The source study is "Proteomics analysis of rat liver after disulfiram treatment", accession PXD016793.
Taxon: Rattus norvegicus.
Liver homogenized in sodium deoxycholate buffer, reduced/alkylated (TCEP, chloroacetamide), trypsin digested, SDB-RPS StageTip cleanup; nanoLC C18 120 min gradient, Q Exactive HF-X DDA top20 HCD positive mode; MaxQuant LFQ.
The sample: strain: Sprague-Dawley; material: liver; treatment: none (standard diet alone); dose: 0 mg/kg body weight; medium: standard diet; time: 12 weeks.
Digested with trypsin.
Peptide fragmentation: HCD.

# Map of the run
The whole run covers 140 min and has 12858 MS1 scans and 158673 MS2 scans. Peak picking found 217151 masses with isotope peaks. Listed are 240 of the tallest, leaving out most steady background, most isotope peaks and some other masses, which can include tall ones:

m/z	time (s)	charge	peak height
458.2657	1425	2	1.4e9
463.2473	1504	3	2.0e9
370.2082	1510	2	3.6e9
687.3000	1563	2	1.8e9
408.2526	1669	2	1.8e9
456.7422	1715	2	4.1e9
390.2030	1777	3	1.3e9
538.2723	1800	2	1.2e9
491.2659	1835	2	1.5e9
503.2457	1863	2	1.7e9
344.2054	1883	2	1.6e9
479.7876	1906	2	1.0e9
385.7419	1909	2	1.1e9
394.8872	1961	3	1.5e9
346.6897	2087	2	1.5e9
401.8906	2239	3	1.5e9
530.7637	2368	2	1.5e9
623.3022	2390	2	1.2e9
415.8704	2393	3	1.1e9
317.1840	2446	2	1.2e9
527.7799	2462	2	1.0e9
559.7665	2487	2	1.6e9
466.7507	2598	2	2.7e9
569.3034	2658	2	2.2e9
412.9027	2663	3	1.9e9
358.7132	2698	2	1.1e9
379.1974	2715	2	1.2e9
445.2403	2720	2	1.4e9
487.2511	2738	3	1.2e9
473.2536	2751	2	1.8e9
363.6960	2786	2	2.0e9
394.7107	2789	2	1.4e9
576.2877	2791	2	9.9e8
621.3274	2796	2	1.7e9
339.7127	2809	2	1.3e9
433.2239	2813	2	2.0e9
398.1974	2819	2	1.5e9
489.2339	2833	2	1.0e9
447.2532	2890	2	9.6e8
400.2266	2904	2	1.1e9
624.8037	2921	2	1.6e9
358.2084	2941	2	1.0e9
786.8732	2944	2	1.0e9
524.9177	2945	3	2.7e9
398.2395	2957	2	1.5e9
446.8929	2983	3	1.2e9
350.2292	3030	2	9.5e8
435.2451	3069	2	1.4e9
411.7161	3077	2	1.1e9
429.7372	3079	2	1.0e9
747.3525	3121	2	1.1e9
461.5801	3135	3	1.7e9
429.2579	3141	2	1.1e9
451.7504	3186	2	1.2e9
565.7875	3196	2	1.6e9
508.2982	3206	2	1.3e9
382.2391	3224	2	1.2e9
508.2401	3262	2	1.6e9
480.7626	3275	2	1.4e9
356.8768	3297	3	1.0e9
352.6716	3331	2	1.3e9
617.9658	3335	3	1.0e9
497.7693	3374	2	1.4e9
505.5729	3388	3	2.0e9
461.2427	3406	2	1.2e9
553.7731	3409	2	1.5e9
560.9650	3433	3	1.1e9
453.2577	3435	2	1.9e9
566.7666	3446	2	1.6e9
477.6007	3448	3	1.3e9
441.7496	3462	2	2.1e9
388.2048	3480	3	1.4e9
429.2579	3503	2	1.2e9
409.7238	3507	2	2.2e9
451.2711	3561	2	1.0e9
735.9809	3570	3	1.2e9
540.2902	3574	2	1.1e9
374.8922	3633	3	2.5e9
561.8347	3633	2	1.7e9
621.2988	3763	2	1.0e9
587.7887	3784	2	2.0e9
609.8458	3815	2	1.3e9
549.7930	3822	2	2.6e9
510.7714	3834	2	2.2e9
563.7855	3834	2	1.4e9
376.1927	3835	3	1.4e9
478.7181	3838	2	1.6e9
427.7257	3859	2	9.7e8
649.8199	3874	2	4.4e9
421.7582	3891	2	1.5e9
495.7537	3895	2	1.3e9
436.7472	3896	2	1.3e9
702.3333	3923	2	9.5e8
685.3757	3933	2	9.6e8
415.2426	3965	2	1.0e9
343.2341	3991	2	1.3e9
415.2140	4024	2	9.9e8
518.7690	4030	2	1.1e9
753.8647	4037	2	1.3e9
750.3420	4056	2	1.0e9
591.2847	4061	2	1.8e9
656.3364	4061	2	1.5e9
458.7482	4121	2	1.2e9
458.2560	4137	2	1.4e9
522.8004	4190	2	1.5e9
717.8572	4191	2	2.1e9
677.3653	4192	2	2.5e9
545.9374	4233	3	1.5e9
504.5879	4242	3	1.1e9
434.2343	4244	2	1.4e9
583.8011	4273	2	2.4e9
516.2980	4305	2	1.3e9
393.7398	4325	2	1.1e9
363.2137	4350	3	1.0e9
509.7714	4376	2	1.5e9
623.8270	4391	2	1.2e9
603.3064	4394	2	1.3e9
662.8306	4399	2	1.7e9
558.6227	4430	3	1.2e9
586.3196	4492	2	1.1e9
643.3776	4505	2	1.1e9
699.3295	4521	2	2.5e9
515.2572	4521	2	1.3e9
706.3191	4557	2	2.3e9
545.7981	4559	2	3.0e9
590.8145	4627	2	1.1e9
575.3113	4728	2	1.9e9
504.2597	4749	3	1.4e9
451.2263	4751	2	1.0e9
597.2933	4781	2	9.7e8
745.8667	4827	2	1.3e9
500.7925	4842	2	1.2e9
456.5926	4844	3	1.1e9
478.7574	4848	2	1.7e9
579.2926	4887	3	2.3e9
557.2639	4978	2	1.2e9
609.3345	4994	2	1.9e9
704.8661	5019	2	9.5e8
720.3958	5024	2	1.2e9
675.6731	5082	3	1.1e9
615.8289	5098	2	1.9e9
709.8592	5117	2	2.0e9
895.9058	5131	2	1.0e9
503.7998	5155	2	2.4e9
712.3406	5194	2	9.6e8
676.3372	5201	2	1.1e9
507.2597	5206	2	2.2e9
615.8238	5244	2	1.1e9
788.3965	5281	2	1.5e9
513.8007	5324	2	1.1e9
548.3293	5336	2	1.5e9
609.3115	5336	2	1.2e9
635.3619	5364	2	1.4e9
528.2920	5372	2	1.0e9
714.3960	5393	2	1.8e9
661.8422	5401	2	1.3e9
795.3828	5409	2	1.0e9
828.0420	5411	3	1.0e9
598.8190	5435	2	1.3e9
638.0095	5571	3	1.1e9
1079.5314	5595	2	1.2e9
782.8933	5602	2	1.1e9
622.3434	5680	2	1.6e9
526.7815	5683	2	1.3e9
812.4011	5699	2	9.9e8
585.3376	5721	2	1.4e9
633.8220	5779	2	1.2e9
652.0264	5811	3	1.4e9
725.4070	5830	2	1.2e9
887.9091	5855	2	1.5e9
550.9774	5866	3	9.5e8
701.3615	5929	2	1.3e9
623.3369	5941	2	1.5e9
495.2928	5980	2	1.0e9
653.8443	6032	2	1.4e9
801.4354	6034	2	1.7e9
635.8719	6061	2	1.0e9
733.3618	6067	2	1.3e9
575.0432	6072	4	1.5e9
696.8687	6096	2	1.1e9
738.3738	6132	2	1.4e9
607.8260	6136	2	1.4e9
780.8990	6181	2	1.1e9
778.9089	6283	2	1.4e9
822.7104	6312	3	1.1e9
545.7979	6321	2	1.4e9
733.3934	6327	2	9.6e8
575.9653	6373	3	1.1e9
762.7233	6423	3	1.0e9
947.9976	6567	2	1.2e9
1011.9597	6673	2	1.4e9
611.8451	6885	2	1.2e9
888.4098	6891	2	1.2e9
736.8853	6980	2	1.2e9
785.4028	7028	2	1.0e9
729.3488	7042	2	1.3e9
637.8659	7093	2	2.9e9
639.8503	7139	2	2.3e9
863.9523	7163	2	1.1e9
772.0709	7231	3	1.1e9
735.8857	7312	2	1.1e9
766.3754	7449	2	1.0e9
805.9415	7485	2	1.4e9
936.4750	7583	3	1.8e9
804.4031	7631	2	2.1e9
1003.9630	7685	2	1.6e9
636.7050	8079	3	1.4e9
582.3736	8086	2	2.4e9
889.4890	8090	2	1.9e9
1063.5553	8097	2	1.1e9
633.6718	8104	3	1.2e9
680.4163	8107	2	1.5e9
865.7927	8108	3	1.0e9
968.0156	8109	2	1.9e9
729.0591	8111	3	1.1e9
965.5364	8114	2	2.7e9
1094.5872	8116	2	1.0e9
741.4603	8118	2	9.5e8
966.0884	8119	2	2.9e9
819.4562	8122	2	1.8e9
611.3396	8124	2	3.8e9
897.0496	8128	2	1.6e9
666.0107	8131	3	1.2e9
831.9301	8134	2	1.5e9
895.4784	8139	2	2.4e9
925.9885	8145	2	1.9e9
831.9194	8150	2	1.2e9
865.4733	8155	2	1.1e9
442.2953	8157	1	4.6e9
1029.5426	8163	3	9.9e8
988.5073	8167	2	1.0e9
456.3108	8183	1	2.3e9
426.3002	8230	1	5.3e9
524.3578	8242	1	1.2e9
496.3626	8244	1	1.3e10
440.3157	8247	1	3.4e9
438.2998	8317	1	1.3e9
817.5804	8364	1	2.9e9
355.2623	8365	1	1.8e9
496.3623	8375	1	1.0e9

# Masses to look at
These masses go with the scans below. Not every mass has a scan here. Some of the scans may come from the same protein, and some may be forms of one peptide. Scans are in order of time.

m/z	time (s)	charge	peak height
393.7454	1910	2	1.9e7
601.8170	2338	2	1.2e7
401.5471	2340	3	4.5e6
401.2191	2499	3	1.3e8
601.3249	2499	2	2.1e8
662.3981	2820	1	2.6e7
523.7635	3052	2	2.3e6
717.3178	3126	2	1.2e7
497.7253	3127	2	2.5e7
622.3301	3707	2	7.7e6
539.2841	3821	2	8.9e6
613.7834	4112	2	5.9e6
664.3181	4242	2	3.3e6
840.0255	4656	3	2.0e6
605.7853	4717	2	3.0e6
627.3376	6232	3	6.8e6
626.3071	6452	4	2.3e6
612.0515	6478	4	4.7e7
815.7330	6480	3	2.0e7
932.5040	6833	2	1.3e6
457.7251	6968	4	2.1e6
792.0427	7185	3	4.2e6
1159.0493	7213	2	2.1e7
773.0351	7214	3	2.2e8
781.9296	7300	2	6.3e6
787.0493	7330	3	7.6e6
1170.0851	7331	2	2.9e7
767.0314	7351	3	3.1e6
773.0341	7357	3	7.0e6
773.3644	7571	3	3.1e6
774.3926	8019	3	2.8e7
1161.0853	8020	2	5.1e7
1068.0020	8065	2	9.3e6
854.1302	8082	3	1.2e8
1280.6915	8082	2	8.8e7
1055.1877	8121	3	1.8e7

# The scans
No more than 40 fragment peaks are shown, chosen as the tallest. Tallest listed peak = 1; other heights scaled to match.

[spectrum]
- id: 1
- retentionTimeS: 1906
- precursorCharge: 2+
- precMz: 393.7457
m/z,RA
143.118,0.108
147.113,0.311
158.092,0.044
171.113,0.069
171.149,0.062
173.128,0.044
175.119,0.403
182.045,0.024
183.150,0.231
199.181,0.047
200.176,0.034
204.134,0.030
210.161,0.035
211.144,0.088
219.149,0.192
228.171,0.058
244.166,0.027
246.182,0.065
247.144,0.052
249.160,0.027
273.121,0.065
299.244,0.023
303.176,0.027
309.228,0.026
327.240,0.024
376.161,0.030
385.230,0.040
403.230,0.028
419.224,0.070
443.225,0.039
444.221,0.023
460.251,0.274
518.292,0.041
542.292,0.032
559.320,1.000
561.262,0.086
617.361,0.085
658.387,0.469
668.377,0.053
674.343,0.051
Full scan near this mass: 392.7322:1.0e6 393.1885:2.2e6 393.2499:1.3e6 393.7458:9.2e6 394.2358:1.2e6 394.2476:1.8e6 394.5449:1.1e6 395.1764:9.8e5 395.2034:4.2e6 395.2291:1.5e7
Best candidate: KVVGLDR
Certainty: very high
Alternatives: n/a
Protein: Mitochondrial ornithine transporter 1 (Slc25a15, A0A0G2K309)
Ions assigned:
175.119: y1
403.230: y3
460.251: y4
559.320: y5
658.387: y6
228.171: b2
327.240: b3
158.092: y1-NH3
273.121: y2-NH3
443.225: y4-NH3
542.292: y5-NH3
210.161: b2-H2O
211.144: b2-NH3
309.228: b3-H2O
200.176: a2
299.244: a3
385.230: precursor-NH3^2+
143.118: internal GL-CO
171.113: internal GL

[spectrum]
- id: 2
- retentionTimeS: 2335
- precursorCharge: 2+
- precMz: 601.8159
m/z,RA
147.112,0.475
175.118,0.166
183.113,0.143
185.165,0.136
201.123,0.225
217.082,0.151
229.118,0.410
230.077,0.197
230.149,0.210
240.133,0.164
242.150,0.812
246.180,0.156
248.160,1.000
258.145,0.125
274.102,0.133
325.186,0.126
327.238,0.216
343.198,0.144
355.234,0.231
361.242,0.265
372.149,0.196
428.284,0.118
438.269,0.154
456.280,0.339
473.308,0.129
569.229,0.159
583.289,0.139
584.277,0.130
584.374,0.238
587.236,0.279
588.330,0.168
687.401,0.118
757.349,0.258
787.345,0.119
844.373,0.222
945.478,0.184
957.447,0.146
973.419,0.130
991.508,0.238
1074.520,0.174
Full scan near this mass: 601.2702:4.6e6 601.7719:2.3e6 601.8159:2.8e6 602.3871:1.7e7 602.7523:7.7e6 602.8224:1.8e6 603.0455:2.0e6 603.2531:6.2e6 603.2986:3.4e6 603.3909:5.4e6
Best candidate: KEEEVN(deam)NLVK
Certainty: high
Alternatives: KEEEVNN(deam)LVK (very low)
The site of the modification is ambiguous.
Protein: Peroxisomal trans-2-enoyl-CoA reductase (Pecr, Q9WVK3)
Ions assigned for the first candidate:
147.112: y1
246.180: y2
473.308: y4
588.330: y5
687.401: y6
945.478: y8
1074.520: y9
258.145: b2
844.373: b7
957.447: b8
456.280: y4-NH3
240.133: b2-H2O
230.149: a2

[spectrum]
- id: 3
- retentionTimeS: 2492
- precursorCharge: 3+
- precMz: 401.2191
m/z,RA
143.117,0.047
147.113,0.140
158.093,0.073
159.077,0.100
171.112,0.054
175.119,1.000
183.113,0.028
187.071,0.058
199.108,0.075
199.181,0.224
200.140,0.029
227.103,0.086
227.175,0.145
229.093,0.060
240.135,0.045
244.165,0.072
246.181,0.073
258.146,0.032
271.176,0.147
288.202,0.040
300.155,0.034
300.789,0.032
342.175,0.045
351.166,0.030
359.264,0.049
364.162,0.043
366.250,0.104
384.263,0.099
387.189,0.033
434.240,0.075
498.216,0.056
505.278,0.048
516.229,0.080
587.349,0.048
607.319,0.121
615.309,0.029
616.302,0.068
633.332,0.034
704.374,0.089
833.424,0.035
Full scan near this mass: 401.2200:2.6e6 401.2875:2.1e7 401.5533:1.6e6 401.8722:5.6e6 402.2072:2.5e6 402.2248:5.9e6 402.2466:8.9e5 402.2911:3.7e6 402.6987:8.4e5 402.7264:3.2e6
Relative to scan 2, the neutral mass is about 0.98 Da lighter. The peaks in common include that scan's b2, y1 and y2. Shifted by that mass: that scan's y5 to 587.349.
Best candidate: KEEEVNNLVK
Certainty: very high
Alternatives: n/a
Protein: Peroxisomal trans-2-enoyl-CoA reductase (Pecr, Q9WVK3)
Ions assigned:
147.113: y1
246.181: y2
359.264: y3
587.349: y5
258.146: b2
387.189: b3
516.229: b4
615.309: b5
240.135: b2-H2O
498.216: b4-H2O

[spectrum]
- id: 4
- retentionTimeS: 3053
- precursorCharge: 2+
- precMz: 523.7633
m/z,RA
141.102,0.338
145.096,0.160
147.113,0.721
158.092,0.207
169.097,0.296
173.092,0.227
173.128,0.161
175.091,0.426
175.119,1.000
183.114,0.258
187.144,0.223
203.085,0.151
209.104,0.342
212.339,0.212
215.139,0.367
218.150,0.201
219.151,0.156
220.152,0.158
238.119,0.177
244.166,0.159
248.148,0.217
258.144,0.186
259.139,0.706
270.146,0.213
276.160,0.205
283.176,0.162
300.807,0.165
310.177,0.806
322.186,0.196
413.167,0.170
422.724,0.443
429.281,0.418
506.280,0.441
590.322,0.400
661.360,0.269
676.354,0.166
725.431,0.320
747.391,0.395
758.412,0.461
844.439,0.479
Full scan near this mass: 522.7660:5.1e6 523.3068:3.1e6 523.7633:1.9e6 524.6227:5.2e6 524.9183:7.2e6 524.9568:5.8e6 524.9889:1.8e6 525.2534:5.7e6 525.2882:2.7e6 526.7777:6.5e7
Best candidate: MAPAEDITAK
Certainty: very high
Alternatives: n/a
Protein: Peroxisomal trans-2-enoyl-CoA reductase (Pecr, Q9WVK3)
Ions assigned:
147.113: y1
218.150: y2
676.354: y6
747.391: y7
844.439: y8
422.724: y8^2+
203.085: b2
175.091: a2
413.167: internal PAED

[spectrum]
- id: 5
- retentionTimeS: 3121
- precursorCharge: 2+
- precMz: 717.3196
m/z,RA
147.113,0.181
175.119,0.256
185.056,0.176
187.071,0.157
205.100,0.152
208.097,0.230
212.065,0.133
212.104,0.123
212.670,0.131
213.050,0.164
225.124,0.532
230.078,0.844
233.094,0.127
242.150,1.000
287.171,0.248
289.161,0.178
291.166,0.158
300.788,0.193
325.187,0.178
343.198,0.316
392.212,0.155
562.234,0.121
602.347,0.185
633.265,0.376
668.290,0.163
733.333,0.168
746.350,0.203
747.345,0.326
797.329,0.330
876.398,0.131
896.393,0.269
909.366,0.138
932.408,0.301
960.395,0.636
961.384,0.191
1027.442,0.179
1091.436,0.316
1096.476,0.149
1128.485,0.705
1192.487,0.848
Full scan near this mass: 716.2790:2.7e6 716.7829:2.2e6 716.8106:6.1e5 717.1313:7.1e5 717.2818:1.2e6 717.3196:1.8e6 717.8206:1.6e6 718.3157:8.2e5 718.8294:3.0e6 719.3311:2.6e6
Best candidate: LQTMYEM(ox)ETSGK
Certainty: very high
Alternatives: n/a
Protein: Mitochondrial ornithine transporter 1 (Slc25a15, A0A0G2K309)
Ions assigned:
147.113: y1
291.166: y3
392.212: y4
668.290: y6
797.329: y7
960.395: y8
1091.436: y9
1192.487: y10
242.150: b2
343.198: b3
733.333: y7-CH4SO
896.393: y8-CH4SO
1027.442: y9-CH4SO
1128.485: y10-CH4SO
225.124: b2-NH3
325.187: b3-H2O
205.100: internal TM-CO
233.094: internal TM

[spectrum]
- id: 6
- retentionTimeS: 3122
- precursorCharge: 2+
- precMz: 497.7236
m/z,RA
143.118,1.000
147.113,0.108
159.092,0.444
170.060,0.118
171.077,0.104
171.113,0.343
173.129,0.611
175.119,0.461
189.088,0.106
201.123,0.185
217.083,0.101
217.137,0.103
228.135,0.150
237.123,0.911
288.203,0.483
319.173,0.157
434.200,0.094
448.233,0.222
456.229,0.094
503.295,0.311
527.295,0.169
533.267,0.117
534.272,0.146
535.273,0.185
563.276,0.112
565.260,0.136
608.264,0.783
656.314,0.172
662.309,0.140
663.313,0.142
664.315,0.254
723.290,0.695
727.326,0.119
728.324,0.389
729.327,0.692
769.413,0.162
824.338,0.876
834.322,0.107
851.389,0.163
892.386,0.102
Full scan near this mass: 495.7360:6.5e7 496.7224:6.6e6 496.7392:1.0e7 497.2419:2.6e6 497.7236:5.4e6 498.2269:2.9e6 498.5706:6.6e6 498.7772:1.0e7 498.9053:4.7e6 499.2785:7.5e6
Best candidate: GLTDC(cam)C(cam)LR
Certainty: high
Alternatives: n/a
Protein: Mitochondrial ornithine transporter 1 (Slc25a15, A0A0G2K309)
Ions assigned:
175.119: y1
288.203: y2
448.233: y3
608.264: y4
723.290: y5
824.338: y6
171.113: b2
143.118: a2
189.088: internal TD-CO
217.083: internal TD

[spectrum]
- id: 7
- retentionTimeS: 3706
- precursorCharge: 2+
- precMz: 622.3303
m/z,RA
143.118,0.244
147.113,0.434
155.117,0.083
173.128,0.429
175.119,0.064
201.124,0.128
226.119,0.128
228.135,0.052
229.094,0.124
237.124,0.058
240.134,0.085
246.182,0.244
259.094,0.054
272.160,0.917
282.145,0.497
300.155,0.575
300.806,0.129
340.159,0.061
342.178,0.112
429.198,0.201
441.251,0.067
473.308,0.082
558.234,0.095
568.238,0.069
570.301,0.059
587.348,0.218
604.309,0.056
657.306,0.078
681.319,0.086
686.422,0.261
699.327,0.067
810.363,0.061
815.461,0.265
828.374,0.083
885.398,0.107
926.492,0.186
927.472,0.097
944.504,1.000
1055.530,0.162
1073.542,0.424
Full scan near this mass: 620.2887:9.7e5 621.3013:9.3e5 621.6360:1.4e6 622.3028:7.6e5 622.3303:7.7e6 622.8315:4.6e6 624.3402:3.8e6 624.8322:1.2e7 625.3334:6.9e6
Compared with scan 3, the neutral mass is about 42.01 Da heavier. The peaks in common include scan 3's y1, y2 and y5. Shifted by that mass: that scan's b2 to 300.155, b3 to 429.198, b4 to 558.234, b5 to 657.306.
Best candidate: K(ac)EEEVNNLVK
Certainty: moderate
Alternatives: (ac)-KEEEVNNLVK (very low)
The site of the modification is ambiguous.
Protein: Peroxisomal trans-2-enoyl-CoA reductase (Pecr, Q9WVK3)
Ions assigned for the first candidate:
147.113: y1
246.182: y2
473.308: y4
587.348: y5
686.422: y6
815.461: y7
944.504: y8
1073.542: y9
300.155: b2
429.198: b3
558.234: b4
657.306: b5
885.398: b7
926.492: y8-H2O
927.472: y8-NH3
1055.530: y9-H2O
282.145: b2-H2O
143.118: a1
272.160: a2
228.135: internal NL
229.094: internal NN
259.094: internal EE
342.178: internal NNL

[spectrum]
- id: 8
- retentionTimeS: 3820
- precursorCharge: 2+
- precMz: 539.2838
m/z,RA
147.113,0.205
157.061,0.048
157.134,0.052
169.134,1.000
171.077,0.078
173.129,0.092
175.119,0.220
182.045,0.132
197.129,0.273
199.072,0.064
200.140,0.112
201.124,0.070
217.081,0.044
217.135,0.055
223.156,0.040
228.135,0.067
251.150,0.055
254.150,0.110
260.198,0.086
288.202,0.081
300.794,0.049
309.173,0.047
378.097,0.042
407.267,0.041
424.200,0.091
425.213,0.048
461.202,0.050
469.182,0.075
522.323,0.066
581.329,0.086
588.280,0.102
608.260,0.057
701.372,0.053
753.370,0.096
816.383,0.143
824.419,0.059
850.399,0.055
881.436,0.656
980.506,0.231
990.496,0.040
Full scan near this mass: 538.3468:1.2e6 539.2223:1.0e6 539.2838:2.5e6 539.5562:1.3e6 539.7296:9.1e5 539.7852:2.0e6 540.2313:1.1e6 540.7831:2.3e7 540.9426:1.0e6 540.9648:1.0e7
Best candidate: PVGAGDSSFIK
Certainty: very high
Alternatives: n/a
Protein: Peroxisomal trans-2-enoyl-CoA reductase (Pecr, Q9WVK3)
Ions assigned:
147.113: y1
260.198: y2
407.267: y3
581.329: y5
753.370: y7
824.419: y8
881.436: y9
980.506: y10
197.129: b2
254.150: b3
169.134: a2
228.135: internal VGA

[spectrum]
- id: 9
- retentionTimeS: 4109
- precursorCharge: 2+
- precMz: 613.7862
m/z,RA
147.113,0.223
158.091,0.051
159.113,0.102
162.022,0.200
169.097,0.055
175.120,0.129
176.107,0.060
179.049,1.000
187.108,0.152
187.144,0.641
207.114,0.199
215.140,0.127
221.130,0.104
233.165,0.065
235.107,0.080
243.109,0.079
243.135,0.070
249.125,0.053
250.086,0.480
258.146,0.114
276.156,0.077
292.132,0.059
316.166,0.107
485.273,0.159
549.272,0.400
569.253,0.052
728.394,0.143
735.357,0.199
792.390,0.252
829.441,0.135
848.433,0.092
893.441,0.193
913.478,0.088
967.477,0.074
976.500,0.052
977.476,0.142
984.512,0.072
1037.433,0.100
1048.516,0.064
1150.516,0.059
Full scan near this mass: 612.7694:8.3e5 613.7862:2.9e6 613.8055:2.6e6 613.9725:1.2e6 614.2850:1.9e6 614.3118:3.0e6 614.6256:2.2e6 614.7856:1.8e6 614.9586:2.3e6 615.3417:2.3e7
Best candidate: KLMM(ox)SQLEAC(cam)
Certainty: low
Alternatives: KLM(ox)MSQLEAC(cam) (low)
The site of the modification is ambiguous.
Protein: Mitochondrial ornithine transporter 1 (Slc25a15, A0A0G2K309)
Ions assigned for the first candidate:
179.049: y1
250.086: y2
735.357: b6
848.433: b7
977.476: b8
1048.516: b9
913.478: b8-CH4SO
984.512: b9-CH4SO

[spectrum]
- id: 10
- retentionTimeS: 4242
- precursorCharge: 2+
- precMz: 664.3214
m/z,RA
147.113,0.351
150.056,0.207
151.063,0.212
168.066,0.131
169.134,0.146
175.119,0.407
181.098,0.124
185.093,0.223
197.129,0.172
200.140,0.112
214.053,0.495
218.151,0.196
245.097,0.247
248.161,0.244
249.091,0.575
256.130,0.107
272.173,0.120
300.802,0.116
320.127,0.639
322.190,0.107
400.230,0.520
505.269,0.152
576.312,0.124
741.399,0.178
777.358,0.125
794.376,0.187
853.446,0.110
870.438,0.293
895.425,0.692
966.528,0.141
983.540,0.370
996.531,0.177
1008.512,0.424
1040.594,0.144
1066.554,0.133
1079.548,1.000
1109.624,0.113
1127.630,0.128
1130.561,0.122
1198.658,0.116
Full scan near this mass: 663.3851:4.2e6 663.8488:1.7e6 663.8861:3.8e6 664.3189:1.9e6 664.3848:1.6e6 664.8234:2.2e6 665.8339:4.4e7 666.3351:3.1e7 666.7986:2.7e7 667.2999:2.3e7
Best candidate: TM(ox)ALTW(diox)ASSGVR
Certainty: high
Alternatives: n/a
Protein: Peroxisomal trans-2-enoyl-CoA reductase (Pecr, Q9WVK3)
Ions assigned:
175.119: y1
505.269: y5
576.312: y6
794.376: y7
895.425: y8
1008.512: y9
1079.548: y10
249.091: b2
320.127: b3
400.230: y4-H2O
777.358: y7-NH3
185.093: b2-CH4SO
256.130: b3-CH4SO

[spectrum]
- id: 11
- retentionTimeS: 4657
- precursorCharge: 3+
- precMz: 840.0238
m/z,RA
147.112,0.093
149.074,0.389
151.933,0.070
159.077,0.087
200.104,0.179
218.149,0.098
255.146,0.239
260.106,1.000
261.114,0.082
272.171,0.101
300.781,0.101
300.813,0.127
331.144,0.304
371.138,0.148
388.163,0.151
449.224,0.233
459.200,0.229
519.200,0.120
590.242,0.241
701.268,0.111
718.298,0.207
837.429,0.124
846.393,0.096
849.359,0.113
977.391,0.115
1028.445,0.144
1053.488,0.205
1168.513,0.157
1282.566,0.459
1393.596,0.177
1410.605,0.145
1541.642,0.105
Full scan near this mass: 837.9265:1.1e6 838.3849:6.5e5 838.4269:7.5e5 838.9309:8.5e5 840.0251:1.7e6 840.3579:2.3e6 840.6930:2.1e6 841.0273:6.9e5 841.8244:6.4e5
Best candidate: MQAQMQMQMQGGDTDSSTLGHHV
Certainty: very high
Alternatives: n/a
Protein: Septin-2 (Septin2, Q91Y81)
Ions assigned:
255.146: y2
449.224: y4
837.429: y8
1053.488: y10
1168.513: y11
1282.566: y13
1410.605: y14
1541.642: y15
260.106: b2
331.144: b3
459.200: b4
590.242: b5
718.298: b6
977.391: b8
1393.596: y14-NH3
701.268: b6-NH3
200.104: internal QA
388.163: internal QMQ
519.200: internal QMQM

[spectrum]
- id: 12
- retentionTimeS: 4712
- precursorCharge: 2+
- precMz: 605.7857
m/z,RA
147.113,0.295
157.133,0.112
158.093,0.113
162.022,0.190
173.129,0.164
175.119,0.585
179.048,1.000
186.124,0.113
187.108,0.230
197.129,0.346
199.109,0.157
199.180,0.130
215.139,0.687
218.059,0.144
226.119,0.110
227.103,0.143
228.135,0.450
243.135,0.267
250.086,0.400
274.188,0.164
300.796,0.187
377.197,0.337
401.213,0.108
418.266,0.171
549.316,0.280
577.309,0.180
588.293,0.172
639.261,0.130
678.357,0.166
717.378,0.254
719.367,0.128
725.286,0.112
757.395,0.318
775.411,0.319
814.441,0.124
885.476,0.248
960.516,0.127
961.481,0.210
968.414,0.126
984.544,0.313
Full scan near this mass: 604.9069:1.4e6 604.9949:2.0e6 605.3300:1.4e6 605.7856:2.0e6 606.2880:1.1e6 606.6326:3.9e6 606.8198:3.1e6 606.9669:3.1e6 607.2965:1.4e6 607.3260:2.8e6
Best candidate: KLMMSQLEAC(cam)
Certainty: high
Alternatives: n/a
Protein: Mitochondrial ornithine transporter 1 (Slc25a15, A0A0G2K309)
Ions assigned:
179.048: y1
250.086: y2
719.367: b6
961.481: b8
814.441: b7-H2O

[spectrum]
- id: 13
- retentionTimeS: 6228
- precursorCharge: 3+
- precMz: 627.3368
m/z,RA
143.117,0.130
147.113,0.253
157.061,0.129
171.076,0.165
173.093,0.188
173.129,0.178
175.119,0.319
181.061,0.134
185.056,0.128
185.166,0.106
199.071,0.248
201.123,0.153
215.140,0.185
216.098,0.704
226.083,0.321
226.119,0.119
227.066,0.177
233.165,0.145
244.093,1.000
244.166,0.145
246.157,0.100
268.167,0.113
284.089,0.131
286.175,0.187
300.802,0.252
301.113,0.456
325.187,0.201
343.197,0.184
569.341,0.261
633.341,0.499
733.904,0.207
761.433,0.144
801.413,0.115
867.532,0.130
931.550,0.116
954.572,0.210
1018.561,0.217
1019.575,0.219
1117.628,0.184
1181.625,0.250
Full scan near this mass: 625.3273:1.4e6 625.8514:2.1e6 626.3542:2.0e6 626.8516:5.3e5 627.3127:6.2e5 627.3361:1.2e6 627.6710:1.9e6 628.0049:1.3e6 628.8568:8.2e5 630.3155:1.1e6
Best candidate: NEGITALYSGLKPTM(ox)IR
Certainty: very high
Alternatives: n/a
Protein: Mitochondrial ornithine transporter 1 (Slc25a15, A0A0G2K309)
Ions assigned:
175.119: y1
633.341: y5
761.433: y6
931.550: y8
1018.561: y9
1181.625: y10
733.904: y13^2+
244.093: b2
301.113: b3
569.341: y5-CH4SO
954.572: y9-CH4SO
1117.628: y10-CH4SO
226.083: b2-H2O
227.066: b2-NH3
284.089: b3-NH3
216.098: a2
173.093: internal TA
215.140: internal IT
268.167: internal ITA-H2O
286.175: internal ITA
343.197: internal GITA

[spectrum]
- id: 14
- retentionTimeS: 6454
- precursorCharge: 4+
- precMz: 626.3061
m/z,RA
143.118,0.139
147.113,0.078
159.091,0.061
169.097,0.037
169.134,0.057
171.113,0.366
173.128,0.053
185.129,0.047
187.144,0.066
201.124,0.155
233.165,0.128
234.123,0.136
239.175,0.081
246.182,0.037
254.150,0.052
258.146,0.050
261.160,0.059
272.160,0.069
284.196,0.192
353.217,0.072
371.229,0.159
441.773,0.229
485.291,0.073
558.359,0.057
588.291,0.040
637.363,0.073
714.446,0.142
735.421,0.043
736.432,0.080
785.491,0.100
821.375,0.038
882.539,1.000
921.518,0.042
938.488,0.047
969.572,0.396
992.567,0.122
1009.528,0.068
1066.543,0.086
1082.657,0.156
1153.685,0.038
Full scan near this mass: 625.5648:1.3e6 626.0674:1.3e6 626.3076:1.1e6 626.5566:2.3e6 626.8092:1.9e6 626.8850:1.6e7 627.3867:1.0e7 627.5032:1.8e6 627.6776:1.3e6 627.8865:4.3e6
Best candidate: NFTIPDHDNWPVGAGDSSFIK(cam)K
Certainty: very low
Alternatives: n/a
Protein: Peroxisomal trans-2-enoyl-CoA reductase (Pecr, Q9WVK3), if the peptide is right
Ions assigned:
147.113: y1
938.488: y8
1009.528: y9
1066.543: y10
234.123: a2
159.091: immonium W

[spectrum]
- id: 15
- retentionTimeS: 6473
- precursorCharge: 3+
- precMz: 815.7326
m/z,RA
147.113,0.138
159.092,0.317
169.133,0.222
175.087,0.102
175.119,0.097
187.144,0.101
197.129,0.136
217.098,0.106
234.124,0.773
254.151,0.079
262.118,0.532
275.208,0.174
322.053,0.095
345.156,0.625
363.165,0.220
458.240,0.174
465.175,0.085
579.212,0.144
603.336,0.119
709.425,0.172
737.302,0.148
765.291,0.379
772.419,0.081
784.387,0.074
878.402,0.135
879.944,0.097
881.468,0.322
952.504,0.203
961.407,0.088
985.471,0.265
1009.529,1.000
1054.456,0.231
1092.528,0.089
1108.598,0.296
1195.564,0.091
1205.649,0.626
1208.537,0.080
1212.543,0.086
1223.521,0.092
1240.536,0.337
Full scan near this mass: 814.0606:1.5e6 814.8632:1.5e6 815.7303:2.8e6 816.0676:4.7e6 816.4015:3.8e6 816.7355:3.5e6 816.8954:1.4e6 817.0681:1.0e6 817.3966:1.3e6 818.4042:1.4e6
Best candidate: NFTIPDHDNWPVGAGDSSFIKK
Certainty: very high
Alternatives: n/a
Protein: Peroxisomal trans-2-enoyl-CoA reductase (Pecr, Q9WVK3)
Ions assigned:
147.113: y1
275.208: y2
709.425: y6
881.468: y8
952.504: y9
1009.529: y10
1108.598: y11
1205.649: y12
985.471: y18^2+
1092.528: y20^2+
262.118: b2
363.165: b3
1054.456: b9
1240.536: b10
345.156: b3-H2O
458.240: b4-H2O
234.124: a2
1212.543: a10
169.133: internal PV-CO
197.129: internal PV
254.151: internal PVG
465.175: internal PDHD
579.212: internal PDHDN
765.291: internal PDHDNW
159.092: immonium W

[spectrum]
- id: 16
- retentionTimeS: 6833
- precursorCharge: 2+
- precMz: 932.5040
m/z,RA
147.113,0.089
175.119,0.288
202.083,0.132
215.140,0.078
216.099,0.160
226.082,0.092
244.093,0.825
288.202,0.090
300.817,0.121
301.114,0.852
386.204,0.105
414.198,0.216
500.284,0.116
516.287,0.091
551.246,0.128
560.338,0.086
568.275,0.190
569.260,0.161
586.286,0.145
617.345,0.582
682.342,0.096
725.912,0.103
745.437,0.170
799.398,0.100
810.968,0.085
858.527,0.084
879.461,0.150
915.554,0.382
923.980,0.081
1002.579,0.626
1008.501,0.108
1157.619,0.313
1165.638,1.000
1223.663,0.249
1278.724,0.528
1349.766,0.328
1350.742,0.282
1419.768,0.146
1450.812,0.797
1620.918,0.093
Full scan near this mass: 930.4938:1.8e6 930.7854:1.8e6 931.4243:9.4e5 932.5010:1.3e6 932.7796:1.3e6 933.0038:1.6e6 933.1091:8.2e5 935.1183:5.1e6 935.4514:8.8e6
Compared with scan 13, this peptide measures about 16.00 Da lighter. Shared peaks include that scan's b2, b3 and y1. Moved by the same mass: scan 13's y5 to 617.345, y6 to 745.437, y8 to 915.554, y9 to 1002.579, y10 to 1165.638.
Best candidate: NEGITALYSGLKPTMIR
Certainty: very high
Alternatives: n/a
Protein: Mitochondrial ornithine transporter 1 (Slc25a15, A0A0G2K309)
Ions assigned:
175.119: y1
288.202: y2
617.345: y5
745.437: y6
858.527: y7
915.554: y8
1002.579: y9
1165.638: y10
1278.724: y11
1349.766: y12
1450.812: y13
725.912: y13^2+
1620.918: y15
810.968: y15^2+
244.093: b2
301.114: b3
414.198: b4
586.286: b6
226.082: b2-H2O
568.275: b6-H2O
569.260: b6-NH3
682.342: b7-NH3
216.099: a2
386.204: a4
923.980: precursor-NH3^2+
215.140: internal IT

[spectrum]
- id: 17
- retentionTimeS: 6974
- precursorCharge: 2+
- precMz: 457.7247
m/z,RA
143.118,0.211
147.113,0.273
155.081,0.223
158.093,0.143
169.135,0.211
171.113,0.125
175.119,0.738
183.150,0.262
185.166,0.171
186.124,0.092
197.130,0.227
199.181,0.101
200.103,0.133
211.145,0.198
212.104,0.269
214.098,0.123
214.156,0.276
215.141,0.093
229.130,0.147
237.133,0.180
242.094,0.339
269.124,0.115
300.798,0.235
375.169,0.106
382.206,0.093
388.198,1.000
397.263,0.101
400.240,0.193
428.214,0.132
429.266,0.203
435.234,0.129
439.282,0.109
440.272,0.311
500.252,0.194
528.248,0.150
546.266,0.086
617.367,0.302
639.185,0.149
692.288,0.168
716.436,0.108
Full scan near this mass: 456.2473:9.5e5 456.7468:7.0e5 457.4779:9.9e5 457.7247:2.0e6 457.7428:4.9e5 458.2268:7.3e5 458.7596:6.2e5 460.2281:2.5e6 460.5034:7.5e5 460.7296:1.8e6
Best candidate: unassigned

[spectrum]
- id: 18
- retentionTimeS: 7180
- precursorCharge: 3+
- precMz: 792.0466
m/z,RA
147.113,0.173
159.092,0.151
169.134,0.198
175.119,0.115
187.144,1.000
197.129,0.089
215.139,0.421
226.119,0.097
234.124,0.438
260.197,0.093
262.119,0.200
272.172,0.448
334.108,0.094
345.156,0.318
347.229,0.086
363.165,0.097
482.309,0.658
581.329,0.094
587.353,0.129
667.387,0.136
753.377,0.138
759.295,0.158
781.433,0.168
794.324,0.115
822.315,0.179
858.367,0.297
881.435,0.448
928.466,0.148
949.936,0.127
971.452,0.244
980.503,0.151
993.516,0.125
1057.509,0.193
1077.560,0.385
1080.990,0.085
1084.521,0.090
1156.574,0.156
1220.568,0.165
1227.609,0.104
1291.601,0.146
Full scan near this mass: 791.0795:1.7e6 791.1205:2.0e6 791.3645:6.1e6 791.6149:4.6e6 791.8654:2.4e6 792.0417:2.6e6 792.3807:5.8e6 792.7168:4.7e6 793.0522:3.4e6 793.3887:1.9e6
Relative to scan 15, this peptide measures about 71.06 Da lighter. Shared peaks include scan 15's b2, b3 and y1. Moved by the same mass, divided by the ion's charge: scan 15's y9 to 881.435, y18^2+ to 949.936 (y17^2+ here).
Best candidate: NFTIPDH(cam)DNWPVGAGDSSFIK
Certainty: moderate
Alternatives: n/a
Protein: Peroxisomal trans-2-enoyl-CoA reductase (Pecr, Q9WVK3), if the peptide is right
Ions assigned:
147.113: y1
260.197: y2
581.329: y5
753.377: y7
881.435: y9
980.503: y10
1077.560: y11
949.936: y17^2+
262.119: b2
363.165: b3
345.156: b3-H2O
234.124: a2
822.315: internal PDH(cam)DNW
159.092: immonium W

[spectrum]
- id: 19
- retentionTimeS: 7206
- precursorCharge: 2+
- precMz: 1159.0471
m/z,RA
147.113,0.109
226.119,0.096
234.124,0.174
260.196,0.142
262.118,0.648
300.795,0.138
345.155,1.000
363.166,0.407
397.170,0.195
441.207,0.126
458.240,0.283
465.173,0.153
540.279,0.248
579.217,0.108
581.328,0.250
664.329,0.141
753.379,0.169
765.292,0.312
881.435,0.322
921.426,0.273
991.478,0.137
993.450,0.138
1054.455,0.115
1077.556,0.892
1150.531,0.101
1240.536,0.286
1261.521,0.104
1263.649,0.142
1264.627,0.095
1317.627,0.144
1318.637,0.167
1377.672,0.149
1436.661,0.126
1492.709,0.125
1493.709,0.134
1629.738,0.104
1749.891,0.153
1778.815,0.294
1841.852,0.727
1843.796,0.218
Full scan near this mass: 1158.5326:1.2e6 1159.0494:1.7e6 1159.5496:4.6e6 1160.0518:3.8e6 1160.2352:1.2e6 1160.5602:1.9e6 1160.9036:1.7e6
Relative to scan 15, this peptide measures about 128.10 Da lighter. Shared peaks include that scan's b2, b3, b9, b10 and y1. Shifted by that mass, divided by the ion's charge: that scan's y6 to 581.328 (y5 here), y8 to 753.379 (y7 here), y10 to 881.435 (y9 here), y12 to 1077.556 (y11 here), y18^2+ to 921.426 (y17^2+ here).
Best candidate: NFTIPDHDNWPVGAGDSSFIK
Certainty: very high
Alternatives: n/a
Protein: Peroxisomal trans-2-enoyl-CoA reductase (Pecr, Q9WVK3)
Ions assigned:
147.113: y1
260.196: y2
581.328: y5
753.379: y7
881.435: y9
1077.556: y11
1263.649: y12
1377.672: y13
1492.709: y14
1629.738: y15
1841.852: y17
921.426: y17^2+
262.118: b2
363.166: b3
1054.455: b9
1240.536: b10
1436.661: b12
345.155: b3-H2O
458.240: b4-H2O
234.124: a2
1150.531: precursor-NH3^2+
465.173: internal PDHD
579.217: internal PDHDN
765.292: internal PDHDNW
1493.709: y14 iso1

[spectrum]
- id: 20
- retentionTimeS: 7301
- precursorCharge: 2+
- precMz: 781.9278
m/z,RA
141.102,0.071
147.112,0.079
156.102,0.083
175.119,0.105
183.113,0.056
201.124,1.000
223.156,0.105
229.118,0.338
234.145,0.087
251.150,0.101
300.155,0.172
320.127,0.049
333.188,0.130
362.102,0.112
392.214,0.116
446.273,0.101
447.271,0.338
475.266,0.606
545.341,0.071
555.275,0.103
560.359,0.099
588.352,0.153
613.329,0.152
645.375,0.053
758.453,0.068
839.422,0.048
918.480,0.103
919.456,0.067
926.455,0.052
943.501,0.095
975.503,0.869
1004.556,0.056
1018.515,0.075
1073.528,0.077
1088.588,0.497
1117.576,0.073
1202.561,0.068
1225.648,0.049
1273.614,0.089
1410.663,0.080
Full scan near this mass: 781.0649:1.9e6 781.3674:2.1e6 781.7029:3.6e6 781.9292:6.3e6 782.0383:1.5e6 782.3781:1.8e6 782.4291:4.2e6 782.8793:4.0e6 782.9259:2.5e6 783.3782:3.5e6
Best candidate: (pyro)-ELLHLGC(cam)NVVIASR
Certainty: moderate
Alternatives: n/a
Protein: Peroxisomal trans-2-enoyl-CoA reductase (Pecr, Q9WVK3), if the peptide is right
Ions assigned:
175.119: y1
333.188: y3
446.273: y4
545.341: y5
758.453: y7
918.480: y8
975.503: y9
1088.588: y10
1225.648: y11
613.329: y11^2+
475.266: b4
588.352: b5
645.375: b6
1018.515: b9
1117.576: b10
447.271: a4
560.359: a5
223.156: internal LH-CO
251.150: internal LH

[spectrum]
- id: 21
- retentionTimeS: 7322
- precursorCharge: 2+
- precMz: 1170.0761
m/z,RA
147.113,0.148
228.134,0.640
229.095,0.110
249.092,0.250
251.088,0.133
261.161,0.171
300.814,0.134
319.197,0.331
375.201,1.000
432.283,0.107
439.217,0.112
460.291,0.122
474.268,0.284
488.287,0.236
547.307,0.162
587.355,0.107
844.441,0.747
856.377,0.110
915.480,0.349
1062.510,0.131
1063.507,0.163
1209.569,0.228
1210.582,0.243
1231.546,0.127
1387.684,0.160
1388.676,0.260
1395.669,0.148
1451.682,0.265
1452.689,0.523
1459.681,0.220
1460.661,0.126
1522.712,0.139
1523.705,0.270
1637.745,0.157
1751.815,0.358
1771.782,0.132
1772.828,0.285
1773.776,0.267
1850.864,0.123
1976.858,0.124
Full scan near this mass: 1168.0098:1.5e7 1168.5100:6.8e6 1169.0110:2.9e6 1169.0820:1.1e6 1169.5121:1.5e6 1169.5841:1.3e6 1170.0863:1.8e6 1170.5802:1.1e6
Best candidate: INFLVNN(deam)AGGQFM(ox)APAEDITAK via the M+1 peak
Certainty: moderate
Alternatives: INFLVNNAGGQ(deam)FM(ox)APAEDITAK via the M+1 peak (very low)
Protein: Peroxisomal trans-2-enoyl-CoA reductase (Pecr, Q9WVK3)
Ions assigned for the first candidate:
147.113: y1
319.197: y3
432.283: y4
547.307: y5
844.441: y8
915.480: y9
1062.510: y10
1209.569: y11
1451.682: y14
1522.712: y15
1637.745: y16
1850.864: y18
228.134: b2
375.201: b3
488.287: b4
587.355: b5
1387.684: y14-CH4SO
460.291: a4
261.161: internal FL
474.268: internal NFLV
1063.507: y10 iso1
1210.582: y11 iso1
1452.689: y14 iso1
1523.705: y15 iso1

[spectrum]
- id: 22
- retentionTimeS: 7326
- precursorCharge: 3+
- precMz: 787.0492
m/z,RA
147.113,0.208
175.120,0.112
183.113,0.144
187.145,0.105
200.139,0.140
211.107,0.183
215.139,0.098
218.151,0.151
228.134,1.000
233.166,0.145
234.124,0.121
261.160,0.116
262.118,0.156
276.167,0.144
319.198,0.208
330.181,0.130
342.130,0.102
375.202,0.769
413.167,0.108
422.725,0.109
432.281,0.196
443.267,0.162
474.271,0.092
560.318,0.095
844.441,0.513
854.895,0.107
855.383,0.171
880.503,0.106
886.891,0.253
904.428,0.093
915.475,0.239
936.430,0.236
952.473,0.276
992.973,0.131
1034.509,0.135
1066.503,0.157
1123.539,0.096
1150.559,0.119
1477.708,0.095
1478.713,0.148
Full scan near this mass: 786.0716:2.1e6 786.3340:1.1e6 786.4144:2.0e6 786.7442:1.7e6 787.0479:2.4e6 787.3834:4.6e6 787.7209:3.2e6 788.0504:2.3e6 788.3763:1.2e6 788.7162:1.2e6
Best candidate: unknown

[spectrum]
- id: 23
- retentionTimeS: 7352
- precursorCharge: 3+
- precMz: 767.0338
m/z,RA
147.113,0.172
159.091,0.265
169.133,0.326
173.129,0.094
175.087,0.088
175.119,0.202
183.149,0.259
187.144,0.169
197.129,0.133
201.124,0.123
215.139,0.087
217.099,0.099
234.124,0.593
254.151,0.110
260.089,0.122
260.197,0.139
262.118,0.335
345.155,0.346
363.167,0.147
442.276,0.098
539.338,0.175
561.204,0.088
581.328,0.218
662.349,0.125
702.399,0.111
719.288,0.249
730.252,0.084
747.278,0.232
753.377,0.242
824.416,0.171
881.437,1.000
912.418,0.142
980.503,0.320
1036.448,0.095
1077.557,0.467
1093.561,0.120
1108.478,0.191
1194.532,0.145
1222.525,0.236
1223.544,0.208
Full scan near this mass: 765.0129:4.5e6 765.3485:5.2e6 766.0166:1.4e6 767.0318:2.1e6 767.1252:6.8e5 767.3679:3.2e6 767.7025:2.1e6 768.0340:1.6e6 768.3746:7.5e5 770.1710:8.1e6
Best candidate: NFTIPD(-h2o)HDNWPVGAGDSSFIK
Certainty: low
Alternatives: NFTIPDHD(-h2o)NWPVGAGDSSFIK (low)
The site of the modification is ambiguous.
Protein: Peroxisomal trans-2-enoyl-CoA reductase (Pecr, Q9WVK3)
Ions assigned for the first candidate:
147.113: y1
260.197: y2
581.328: y5
753.377: y7
824.416: y8
881.437: y9
980.503: y10
1077.557: y11
912.418: y17^2+
262.118: b2
363.167: b3
1036.448: b9
1222.525: b10
345.155: b3-H2O
234.124: a2
1194.532: a10
169.133: internal PV-CO
187.144: internal TI-CO
197.129: internal PV
215.139: internal TI
254.151: internal PVG
260.089: internal GDS
561.204: internal PD(-h2o)HDN
159.091: immonium W

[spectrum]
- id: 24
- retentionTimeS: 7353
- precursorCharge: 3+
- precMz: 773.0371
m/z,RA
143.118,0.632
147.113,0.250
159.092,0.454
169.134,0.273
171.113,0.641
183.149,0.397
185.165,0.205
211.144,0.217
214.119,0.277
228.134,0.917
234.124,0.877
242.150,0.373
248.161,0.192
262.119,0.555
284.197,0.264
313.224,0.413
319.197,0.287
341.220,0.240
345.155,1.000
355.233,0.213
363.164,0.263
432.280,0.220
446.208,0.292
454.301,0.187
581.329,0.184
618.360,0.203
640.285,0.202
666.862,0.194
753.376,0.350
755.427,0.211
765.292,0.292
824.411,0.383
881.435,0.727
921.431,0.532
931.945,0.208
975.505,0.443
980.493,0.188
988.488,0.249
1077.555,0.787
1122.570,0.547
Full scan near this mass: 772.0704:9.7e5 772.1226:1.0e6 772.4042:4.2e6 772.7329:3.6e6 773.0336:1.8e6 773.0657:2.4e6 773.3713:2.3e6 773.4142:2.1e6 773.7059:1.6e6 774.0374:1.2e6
The same neutral mass as scan 19, in a different charge state, but 2 min later. Recurring here: scan 19's b2, b3, y1, y5, y7, y9, y11 and y17^2+.
Best candidate: NFTIPDHDNWPVGAGDSSFIK
Certainty: very high
Alternatives: n/a
Protein: Peroxisomal trans-2-enoyl-CoA reductase (Pecr, Q9WVK3)
Ions assigned:
147.113: y1
581.329: y5
753.376: y7
824.411: y8
881.435: y9
980.493: y10
1077.555: y11
921.431: y17^2+
262.119: b2
363.164: b3
345.155: b3-H2O
234.124: a2
183.149: internal IP-CO
211.144: internal IP
765.292: internal PDHDNW
159.092: immonium W
Another precursor seems to contribute: VAGLLVLNYSHDYNHWLATK (3+, m/z 772.07): b2 171.113, b3 228.134, y2 248.161, y3 319.197, b4 341.220, y4 432.280, b5 454.301, y5 618.360

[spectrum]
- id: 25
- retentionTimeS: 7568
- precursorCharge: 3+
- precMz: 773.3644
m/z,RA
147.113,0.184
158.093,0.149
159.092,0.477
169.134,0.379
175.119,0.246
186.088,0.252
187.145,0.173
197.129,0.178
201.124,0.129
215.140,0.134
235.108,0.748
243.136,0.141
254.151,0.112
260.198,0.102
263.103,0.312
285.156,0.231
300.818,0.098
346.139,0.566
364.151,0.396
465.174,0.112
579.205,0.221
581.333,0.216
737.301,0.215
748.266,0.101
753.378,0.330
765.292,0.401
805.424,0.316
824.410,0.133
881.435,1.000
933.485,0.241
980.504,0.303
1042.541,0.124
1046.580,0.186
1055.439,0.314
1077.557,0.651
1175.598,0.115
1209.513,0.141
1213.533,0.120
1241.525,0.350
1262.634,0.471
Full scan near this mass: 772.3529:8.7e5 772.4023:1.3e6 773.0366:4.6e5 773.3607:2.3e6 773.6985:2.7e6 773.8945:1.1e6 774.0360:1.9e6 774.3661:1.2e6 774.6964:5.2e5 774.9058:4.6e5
Relative to scan 24, this peptide measures about 0.98 Da heavier. Recurring here: that scan's y1, y5, y7, y8, y9, y10 and y11. Shifted by that mass: that scan's b2 to 263.103, b3 to 364.151.
Best candidate: N(deam)FTIPDHDNWPVGAGDSSFIK
Certainty: very high
Alternatives: n/a
Protein: Peroxisomal trans-2-enoyl-CoA reductase (Pecr, Q9WVK3)
Ions assigned:
147.113: y1
260.198: y2
581.333: y5
753.378: y7
824.410: y8
881.435: y9
980.504: y10
1077.557: y11
263.103: b2
364.151: b3
1055.439: b9
1241.525: b10
346.139: b3-H2O
235.108: a2
1213.533: a10
169.134: internal PV-CO
186.088: internal GAG
187.145: internal TI-CO
197.129: internal PV
215.140: internal TI
254.151: internal PVG
285.156: internal VGAG
465.174: internal PDHD
765.292: internal PDHDNW
159.092: immonium W

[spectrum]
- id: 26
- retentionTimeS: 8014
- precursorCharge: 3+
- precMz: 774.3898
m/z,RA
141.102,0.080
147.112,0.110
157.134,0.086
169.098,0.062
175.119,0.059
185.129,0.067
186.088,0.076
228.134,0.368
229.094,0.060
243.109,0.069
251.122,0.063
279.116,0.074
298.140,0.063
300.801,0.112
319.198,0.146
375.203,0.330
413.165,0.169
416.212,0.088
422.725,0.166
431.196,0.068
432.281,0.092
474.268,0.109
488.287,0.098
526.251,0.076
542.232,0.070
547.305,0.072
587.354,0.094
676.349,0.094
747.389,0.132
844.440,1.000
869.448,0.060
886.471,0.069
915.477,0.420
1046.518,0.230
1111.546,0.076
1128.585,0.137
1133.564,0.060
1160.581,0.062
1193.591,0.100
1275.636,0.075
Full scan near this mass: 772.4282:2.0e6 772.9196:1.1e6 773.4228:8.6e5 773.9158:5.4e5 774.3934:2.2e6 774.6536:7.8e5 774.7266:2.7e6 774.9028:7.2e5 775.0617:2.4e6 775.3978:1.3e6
Relative to scan 4, this peptide measures about 1274.64 Da heavier. Recurring here: scan 4's y1, y6, y7, y8 and y8^2+.
Best candidate: INFLVNNAGGQFMAPAEDITAK
Certainty: very high
Alternatives: n/a
Protein: Peroxisomal trans-2-enoyl-CoA reductase (Pecr, Q9WVK3)
Ions assigned:
147.112: y1
319.198: y3
432.281: y4
547.305: y5
676.349: y6
747.389: y7
844.440: y8
422.725: y8^2+
915.477: y9
1046.518: y10
1193.591: y11
228.134: b2
375.203: b3
488.287: b4
587.354: b5
886.471: b8
1128.585: b11
1275.636: b12
869.448: b8-NH3
1111.546: b11-NH3
141.102: internal AP-CO
169.098: internal AP
186.088: internal NA
229.094: internal NN
243.109: internal NAG
251.122: internal FM-CO
279.116: internal FM
298.140: internal PAE
413.165: internal PAED
474.268: internal NFLV
526.251: internal PAEDI

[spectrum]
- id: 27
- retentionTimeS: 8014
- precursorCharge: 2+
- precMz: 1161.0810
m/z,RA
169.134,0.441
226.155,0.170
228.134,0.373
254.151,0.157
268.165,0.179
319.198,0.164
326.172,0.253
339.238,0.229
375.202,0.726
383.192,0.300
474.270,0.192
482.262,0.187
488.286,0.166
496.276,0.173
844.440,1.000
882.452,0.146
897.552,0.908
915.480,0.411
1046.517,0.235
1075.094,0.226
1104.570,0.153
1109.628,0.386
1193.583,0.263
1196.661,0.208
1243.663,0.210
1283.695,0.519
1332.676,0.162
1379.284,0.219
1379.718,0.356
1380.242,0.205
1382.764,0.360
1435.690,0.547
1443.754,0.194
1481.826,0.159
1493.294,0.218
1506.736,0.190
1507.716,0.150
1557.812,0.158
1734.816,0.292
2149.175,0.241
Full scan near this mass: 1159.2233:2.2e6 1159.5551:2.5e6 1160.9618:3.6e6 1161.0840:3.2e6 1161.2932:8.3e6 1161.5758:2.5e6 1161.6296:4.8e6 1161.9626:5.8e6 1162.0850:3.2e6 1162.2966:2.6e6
The same neutral mass as scan 26, in a different charge state and at about the same time. Recurring here: that scan's b2, b3, b4, y3, y8, y9, y10 and y11.
Best candidate: INFLVNNAGGQFMAPAEDITAK
Certainty: very high
Alternatives: n/a
Protein: Peroxisomal trans-2-enoyl-CoA reductase (Pecr, Q9WVK3)
Ions assigned:
319.198: y3
844.440: y8
915.480: y9
1046.517: y10
1193.583: y11
1435.690: y14
1506.736: y15
1734.816: y17
228.134: b2
375.202: b3
488.286: b4
474.270: internal NFLV
Another precursor seems to contribute: IGPVEVESALAEHPAVLESAVVSSPDPIRGEVVK (3+, m/z 1160.96): b3 268.165, b5 496.276, b9 882.452, y8 897.552, y10 1109.628, y11 1196.661, y12 1283.695, b13 1332.676, y13 1382.764, y14 1481.826, y21 2149.175

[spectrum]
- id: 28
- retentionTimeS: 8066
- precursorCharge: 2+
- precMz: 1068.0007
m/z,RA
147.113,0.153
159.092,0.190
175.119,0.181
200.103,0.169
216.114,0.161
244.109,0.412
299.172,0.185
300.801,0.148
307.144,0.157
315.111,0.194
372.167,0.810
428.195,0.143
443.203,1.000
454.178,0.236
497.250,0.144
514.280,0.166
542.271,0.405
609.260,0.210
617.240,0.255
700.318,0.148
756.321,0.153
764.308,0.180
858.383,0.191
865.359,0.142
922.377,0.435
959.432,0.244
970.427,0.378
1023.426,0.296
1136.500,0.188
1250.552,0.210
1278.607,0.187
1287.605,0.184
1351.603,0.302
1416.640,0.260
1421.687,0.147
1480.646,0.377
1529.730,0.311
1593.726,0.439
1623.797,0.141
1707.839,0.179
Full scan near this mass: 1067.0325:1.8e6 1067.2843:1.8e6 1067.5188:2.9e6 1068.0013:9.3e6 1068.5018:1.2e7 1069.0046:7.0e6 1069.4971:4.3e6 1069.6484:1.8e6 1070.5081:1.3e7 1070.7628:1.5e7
Best candidate: GWQAVIETNLTGTFYM(ox)C(cam)K
Certainty: very high
Alternatives: n/a
Protein: Peroxisomal trans-2-enoyl-CoA reductase (Pecr, Q9WVK3)
Ions assigned:
147.113: y1
307.144: y2
454.178: y3
617.240: y4
764.308: y5
865.359: y6
922.377: y7
1023.426: y8
1136.500: y9
1250.552: y10
1351.603: y11
1480.646: y12
1593.726: y13
244.109: b2
372.167: b3
443.203: b4
542.271: b5
858.383: y7-CH4SO
959.432: y8-CH4SO
1287.605: y11-CH4SO
1416.640: y12-CH4SO
1529.730: y13-CH4SO
216.114: a2
514.280: a5
200.103: internal QA
299.172: internal QAV
159.092: immonium W

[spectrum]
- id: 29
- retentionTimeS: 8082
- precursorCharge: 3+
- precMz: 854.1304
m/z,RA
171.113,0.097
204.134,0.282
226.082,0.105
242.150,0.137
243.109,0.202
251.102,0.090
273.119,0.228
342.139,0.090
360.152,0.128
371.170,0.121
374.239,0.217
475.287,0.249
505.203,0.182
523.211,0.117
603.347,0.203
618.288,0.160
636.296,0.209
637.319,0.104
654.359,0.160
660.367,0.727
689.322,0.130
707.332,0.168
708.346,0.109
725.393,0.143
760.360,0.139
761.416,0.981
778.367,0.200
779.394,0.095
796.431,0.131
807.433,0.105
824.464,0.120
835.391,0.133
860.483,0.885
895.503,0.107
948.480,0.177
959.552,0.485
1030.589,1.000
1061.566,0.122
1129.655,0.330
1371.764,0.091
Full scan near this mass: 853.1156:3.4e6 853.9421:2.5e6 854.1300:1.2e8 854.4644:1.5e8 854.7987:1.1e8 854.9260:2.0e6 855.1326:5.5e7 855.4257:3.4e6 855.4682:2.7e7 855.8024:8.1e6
Best candidate: SGQSYLAAGLLQNQVAVVTGGATGIGK
Certainty: very high
Alternatives: n/a
Protein: Peroxisomal trans-2-enoyl-CoA reductase (Pecr, Q9WVK3)
Ions assigned:
204.134: y2
374.239: y4
475.287: y5
603.347: y7
660.367: y8
761.416: y9
860.483: y10
959.552: y11
1030.589: y12
1129.655: y13
1371.764: y15
273.119: b3
360.152: b4
523.211: b5
636.296: b6
707.332: b7
778.367: b8
835.391: b9
948.480: b10
1061.566: b11
342.139: b4-H2O
505.203: b5-H2O
618.288: b6-H2O
689.322: b7-H2O
760.360: b8-H2O
171.113: internal GL
242.150: internal LQ
243.109: internal QN
251.102: internal SY
371.170: internal QNQ

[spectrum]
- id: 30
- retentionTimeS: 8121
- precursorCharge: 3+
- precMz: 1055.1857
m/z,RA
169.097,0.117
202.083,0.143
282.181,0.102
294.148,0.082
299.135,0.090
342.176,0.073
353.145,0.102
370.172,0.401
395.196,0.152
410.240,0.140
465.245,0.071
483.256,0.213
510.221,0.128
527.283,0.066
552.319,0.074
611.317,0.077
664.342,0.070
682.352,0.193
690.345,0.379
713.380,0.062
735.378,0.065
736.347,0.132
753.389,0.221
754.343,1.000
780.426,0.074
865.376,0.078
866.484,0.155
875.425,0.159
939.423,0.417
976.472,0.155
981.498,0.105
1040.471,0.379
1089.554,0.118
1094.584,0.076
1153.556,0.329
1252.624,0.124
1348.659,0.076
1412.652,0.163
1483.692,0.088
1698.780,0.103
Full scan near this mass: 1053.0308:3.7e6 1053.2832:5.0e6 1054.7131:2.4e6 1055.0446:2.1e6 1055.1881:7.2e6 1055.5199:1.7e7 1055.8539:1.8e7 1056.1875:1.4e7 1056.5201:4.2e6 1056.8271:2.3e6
Best candidate: SNPAIQAAIDLTAGAAGGTAC(cam)VLTGQPFDTM(ox)K
Certainty: very high
Alternatives: n/a
Protein: Mitochondrial ornithine transporter 1 (Slc25a15, A0A0G2K309)
Ions assigned:
294.148: y2
395.196: y3
510.221: y4
754.343: y6
939.423: y8
1040.471: y9
1153.556: y10
1252.624: y11
1412.652: y12
1483.692: y13
1698.780: y16
202.083: b2
299.135: b3
370.172: b4
483.256: b5
611.317: b6
682.352: b7
753.389: b8
981.498: b10
1094.584: b11
690.345: y6-CH4SO
865.376: y7-NH3
875.425: y8-CH4SO
976.472: y9-CH4SO
1089.554: y10-CH4SO
1348.659: y12-CH4SO
353.145: b4-NH3
465.245: b5-H2O
664.342: b7-H2O
735.378: b8-H2O
342.176: a4
169.097: internal PA
282.181: internal PAI
410.240: internal PAIQ

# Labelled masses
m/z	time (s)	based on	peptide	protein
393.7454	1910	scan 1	KVVGLDR	Slc25a15
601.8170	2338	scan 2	KEEEVN(deam)NLVK (site uncertain)	Pecr
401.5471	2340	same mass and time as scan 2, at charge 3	KEEEVN(deam)NLVK (site uncertain)	Pecr
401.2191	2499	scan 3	KEEEVNNLVK	Pecr
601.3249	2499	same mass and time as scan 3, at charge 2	KEEEVNNLVK	Pecr
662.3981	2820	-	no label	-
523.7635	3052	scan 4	MAPAEDITAK	Pecr
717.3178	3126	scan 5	LQTMYEM(ox)ETSGK	Slc25a15
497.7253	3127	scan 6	GLTDC(cam)C(cam)LR	Slc25a15
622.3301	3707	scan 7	K(ac)EEEVNNLVK (site uncertain)	Pecr
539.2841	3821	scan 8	PVGAGDSSFIK	Pecr
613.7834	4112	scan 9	KLMM(ox)SQLEAC(cam) (site uncertain)	Slc25a15
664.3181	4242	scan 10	TM(ox)ALTW(diox)ASSGVR	Pecr
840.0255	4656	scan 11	MQAQMQMQMQGGDTDSSTLGHHV	Septin2
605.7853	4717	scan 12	KLMMSQLEAC(cam)	Slc25a15
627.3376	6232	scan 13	NEGITALYSGLKPTM(ox)IR	Slc25a15
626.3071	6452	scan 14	NFTIPDHDNWPVGAGDSSFIK(cam)K (only a guess)	Pecr, if the peptide is right
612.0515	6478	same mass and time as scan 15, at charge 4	NFTIPDHDNWPVGAGDSSFIKK	Pecr
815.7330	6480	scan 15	NFTIPDHDNWPVGAGDSSFIKK	Pecr
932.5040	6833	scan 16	NEGITALYSGLKPTMIR	Slc25a15
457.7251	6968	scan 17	no label	-
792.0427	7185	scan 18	NFTIPDH(cam)DNWPVGAGDSSFIK (uncertain)	Pecr, if the peptide is right
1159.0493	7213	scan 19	NFTIPDHDNWPVGAGDSSFIK	Pecr
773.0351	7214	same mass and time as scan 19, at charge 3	NFTIPDHDNWPVGAGDSSFIK	Pecr
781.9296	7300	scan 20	(pyro)-ELLHLGC(cam)NVVIASR (uncertain)	Pecr, if the peptide is right
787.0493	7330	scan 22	no label	-
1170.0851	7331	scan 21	INFLVNN(deam)AGGQFM(ox)APAEDITAK via the M+1 peak (uncertain)	Pecr
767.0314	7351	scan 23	NFTIPD(-h2o)HDNWPVGAGDSSFIK (site uncertain)	Pecr
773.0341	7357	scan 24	NFTIPDHDNWPVGAGDSSFIK	Pecr
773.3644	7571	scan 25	N(deam)FTIPDHDNWPVGAGDSSFIK	Pecr
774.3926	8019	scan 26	INFLVNNAGGQFMAPAEDITAK	Pecr
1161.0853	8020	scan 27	INFLVNNAGGQFMAPAEDITAK	Pecr
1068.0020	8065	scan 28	GWQAVIETNLTGTFYM(ox)C(cam)K	Pecr
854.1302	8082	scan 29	SGQSYLAAGLLQNQVAVVTGGATGIGK	Pecr
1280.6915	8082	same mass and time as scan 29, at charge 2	SGQSYLAAGLLQNQVAVVTGGATGIGK	Pecr
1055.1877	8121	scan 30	SNPAIQAAIDLTAGAAGGTAC(cam)VLTGQPFDTM(ox)K	Slc25a15

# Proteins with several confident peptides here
- Scans 1, 5, 6, 9, 12, 13, 16 and 30: 6 peptides of Mitochondrial ornithine transporter 1 (Slc25a15, A0A0G2K309). These scans cover residues 3-34, 46-53, 94-100, 134-145, 259-275 and 292-301 of its 301 residues.
- Scans 2, 3, 4, 7, 8, 10, 15, 19, 21, 23, 24, 25, 26, 27, 28 and 29: 9 peptides of Peroxisomal trans-2-enoyl-CoA reductase (Pecr, Q9WVK3). These scans cover residues 6-32, 83-92, 101-140, 184-195 and 271-292 of its 303 residues. Scans 14, 18 and 20 may belong here too.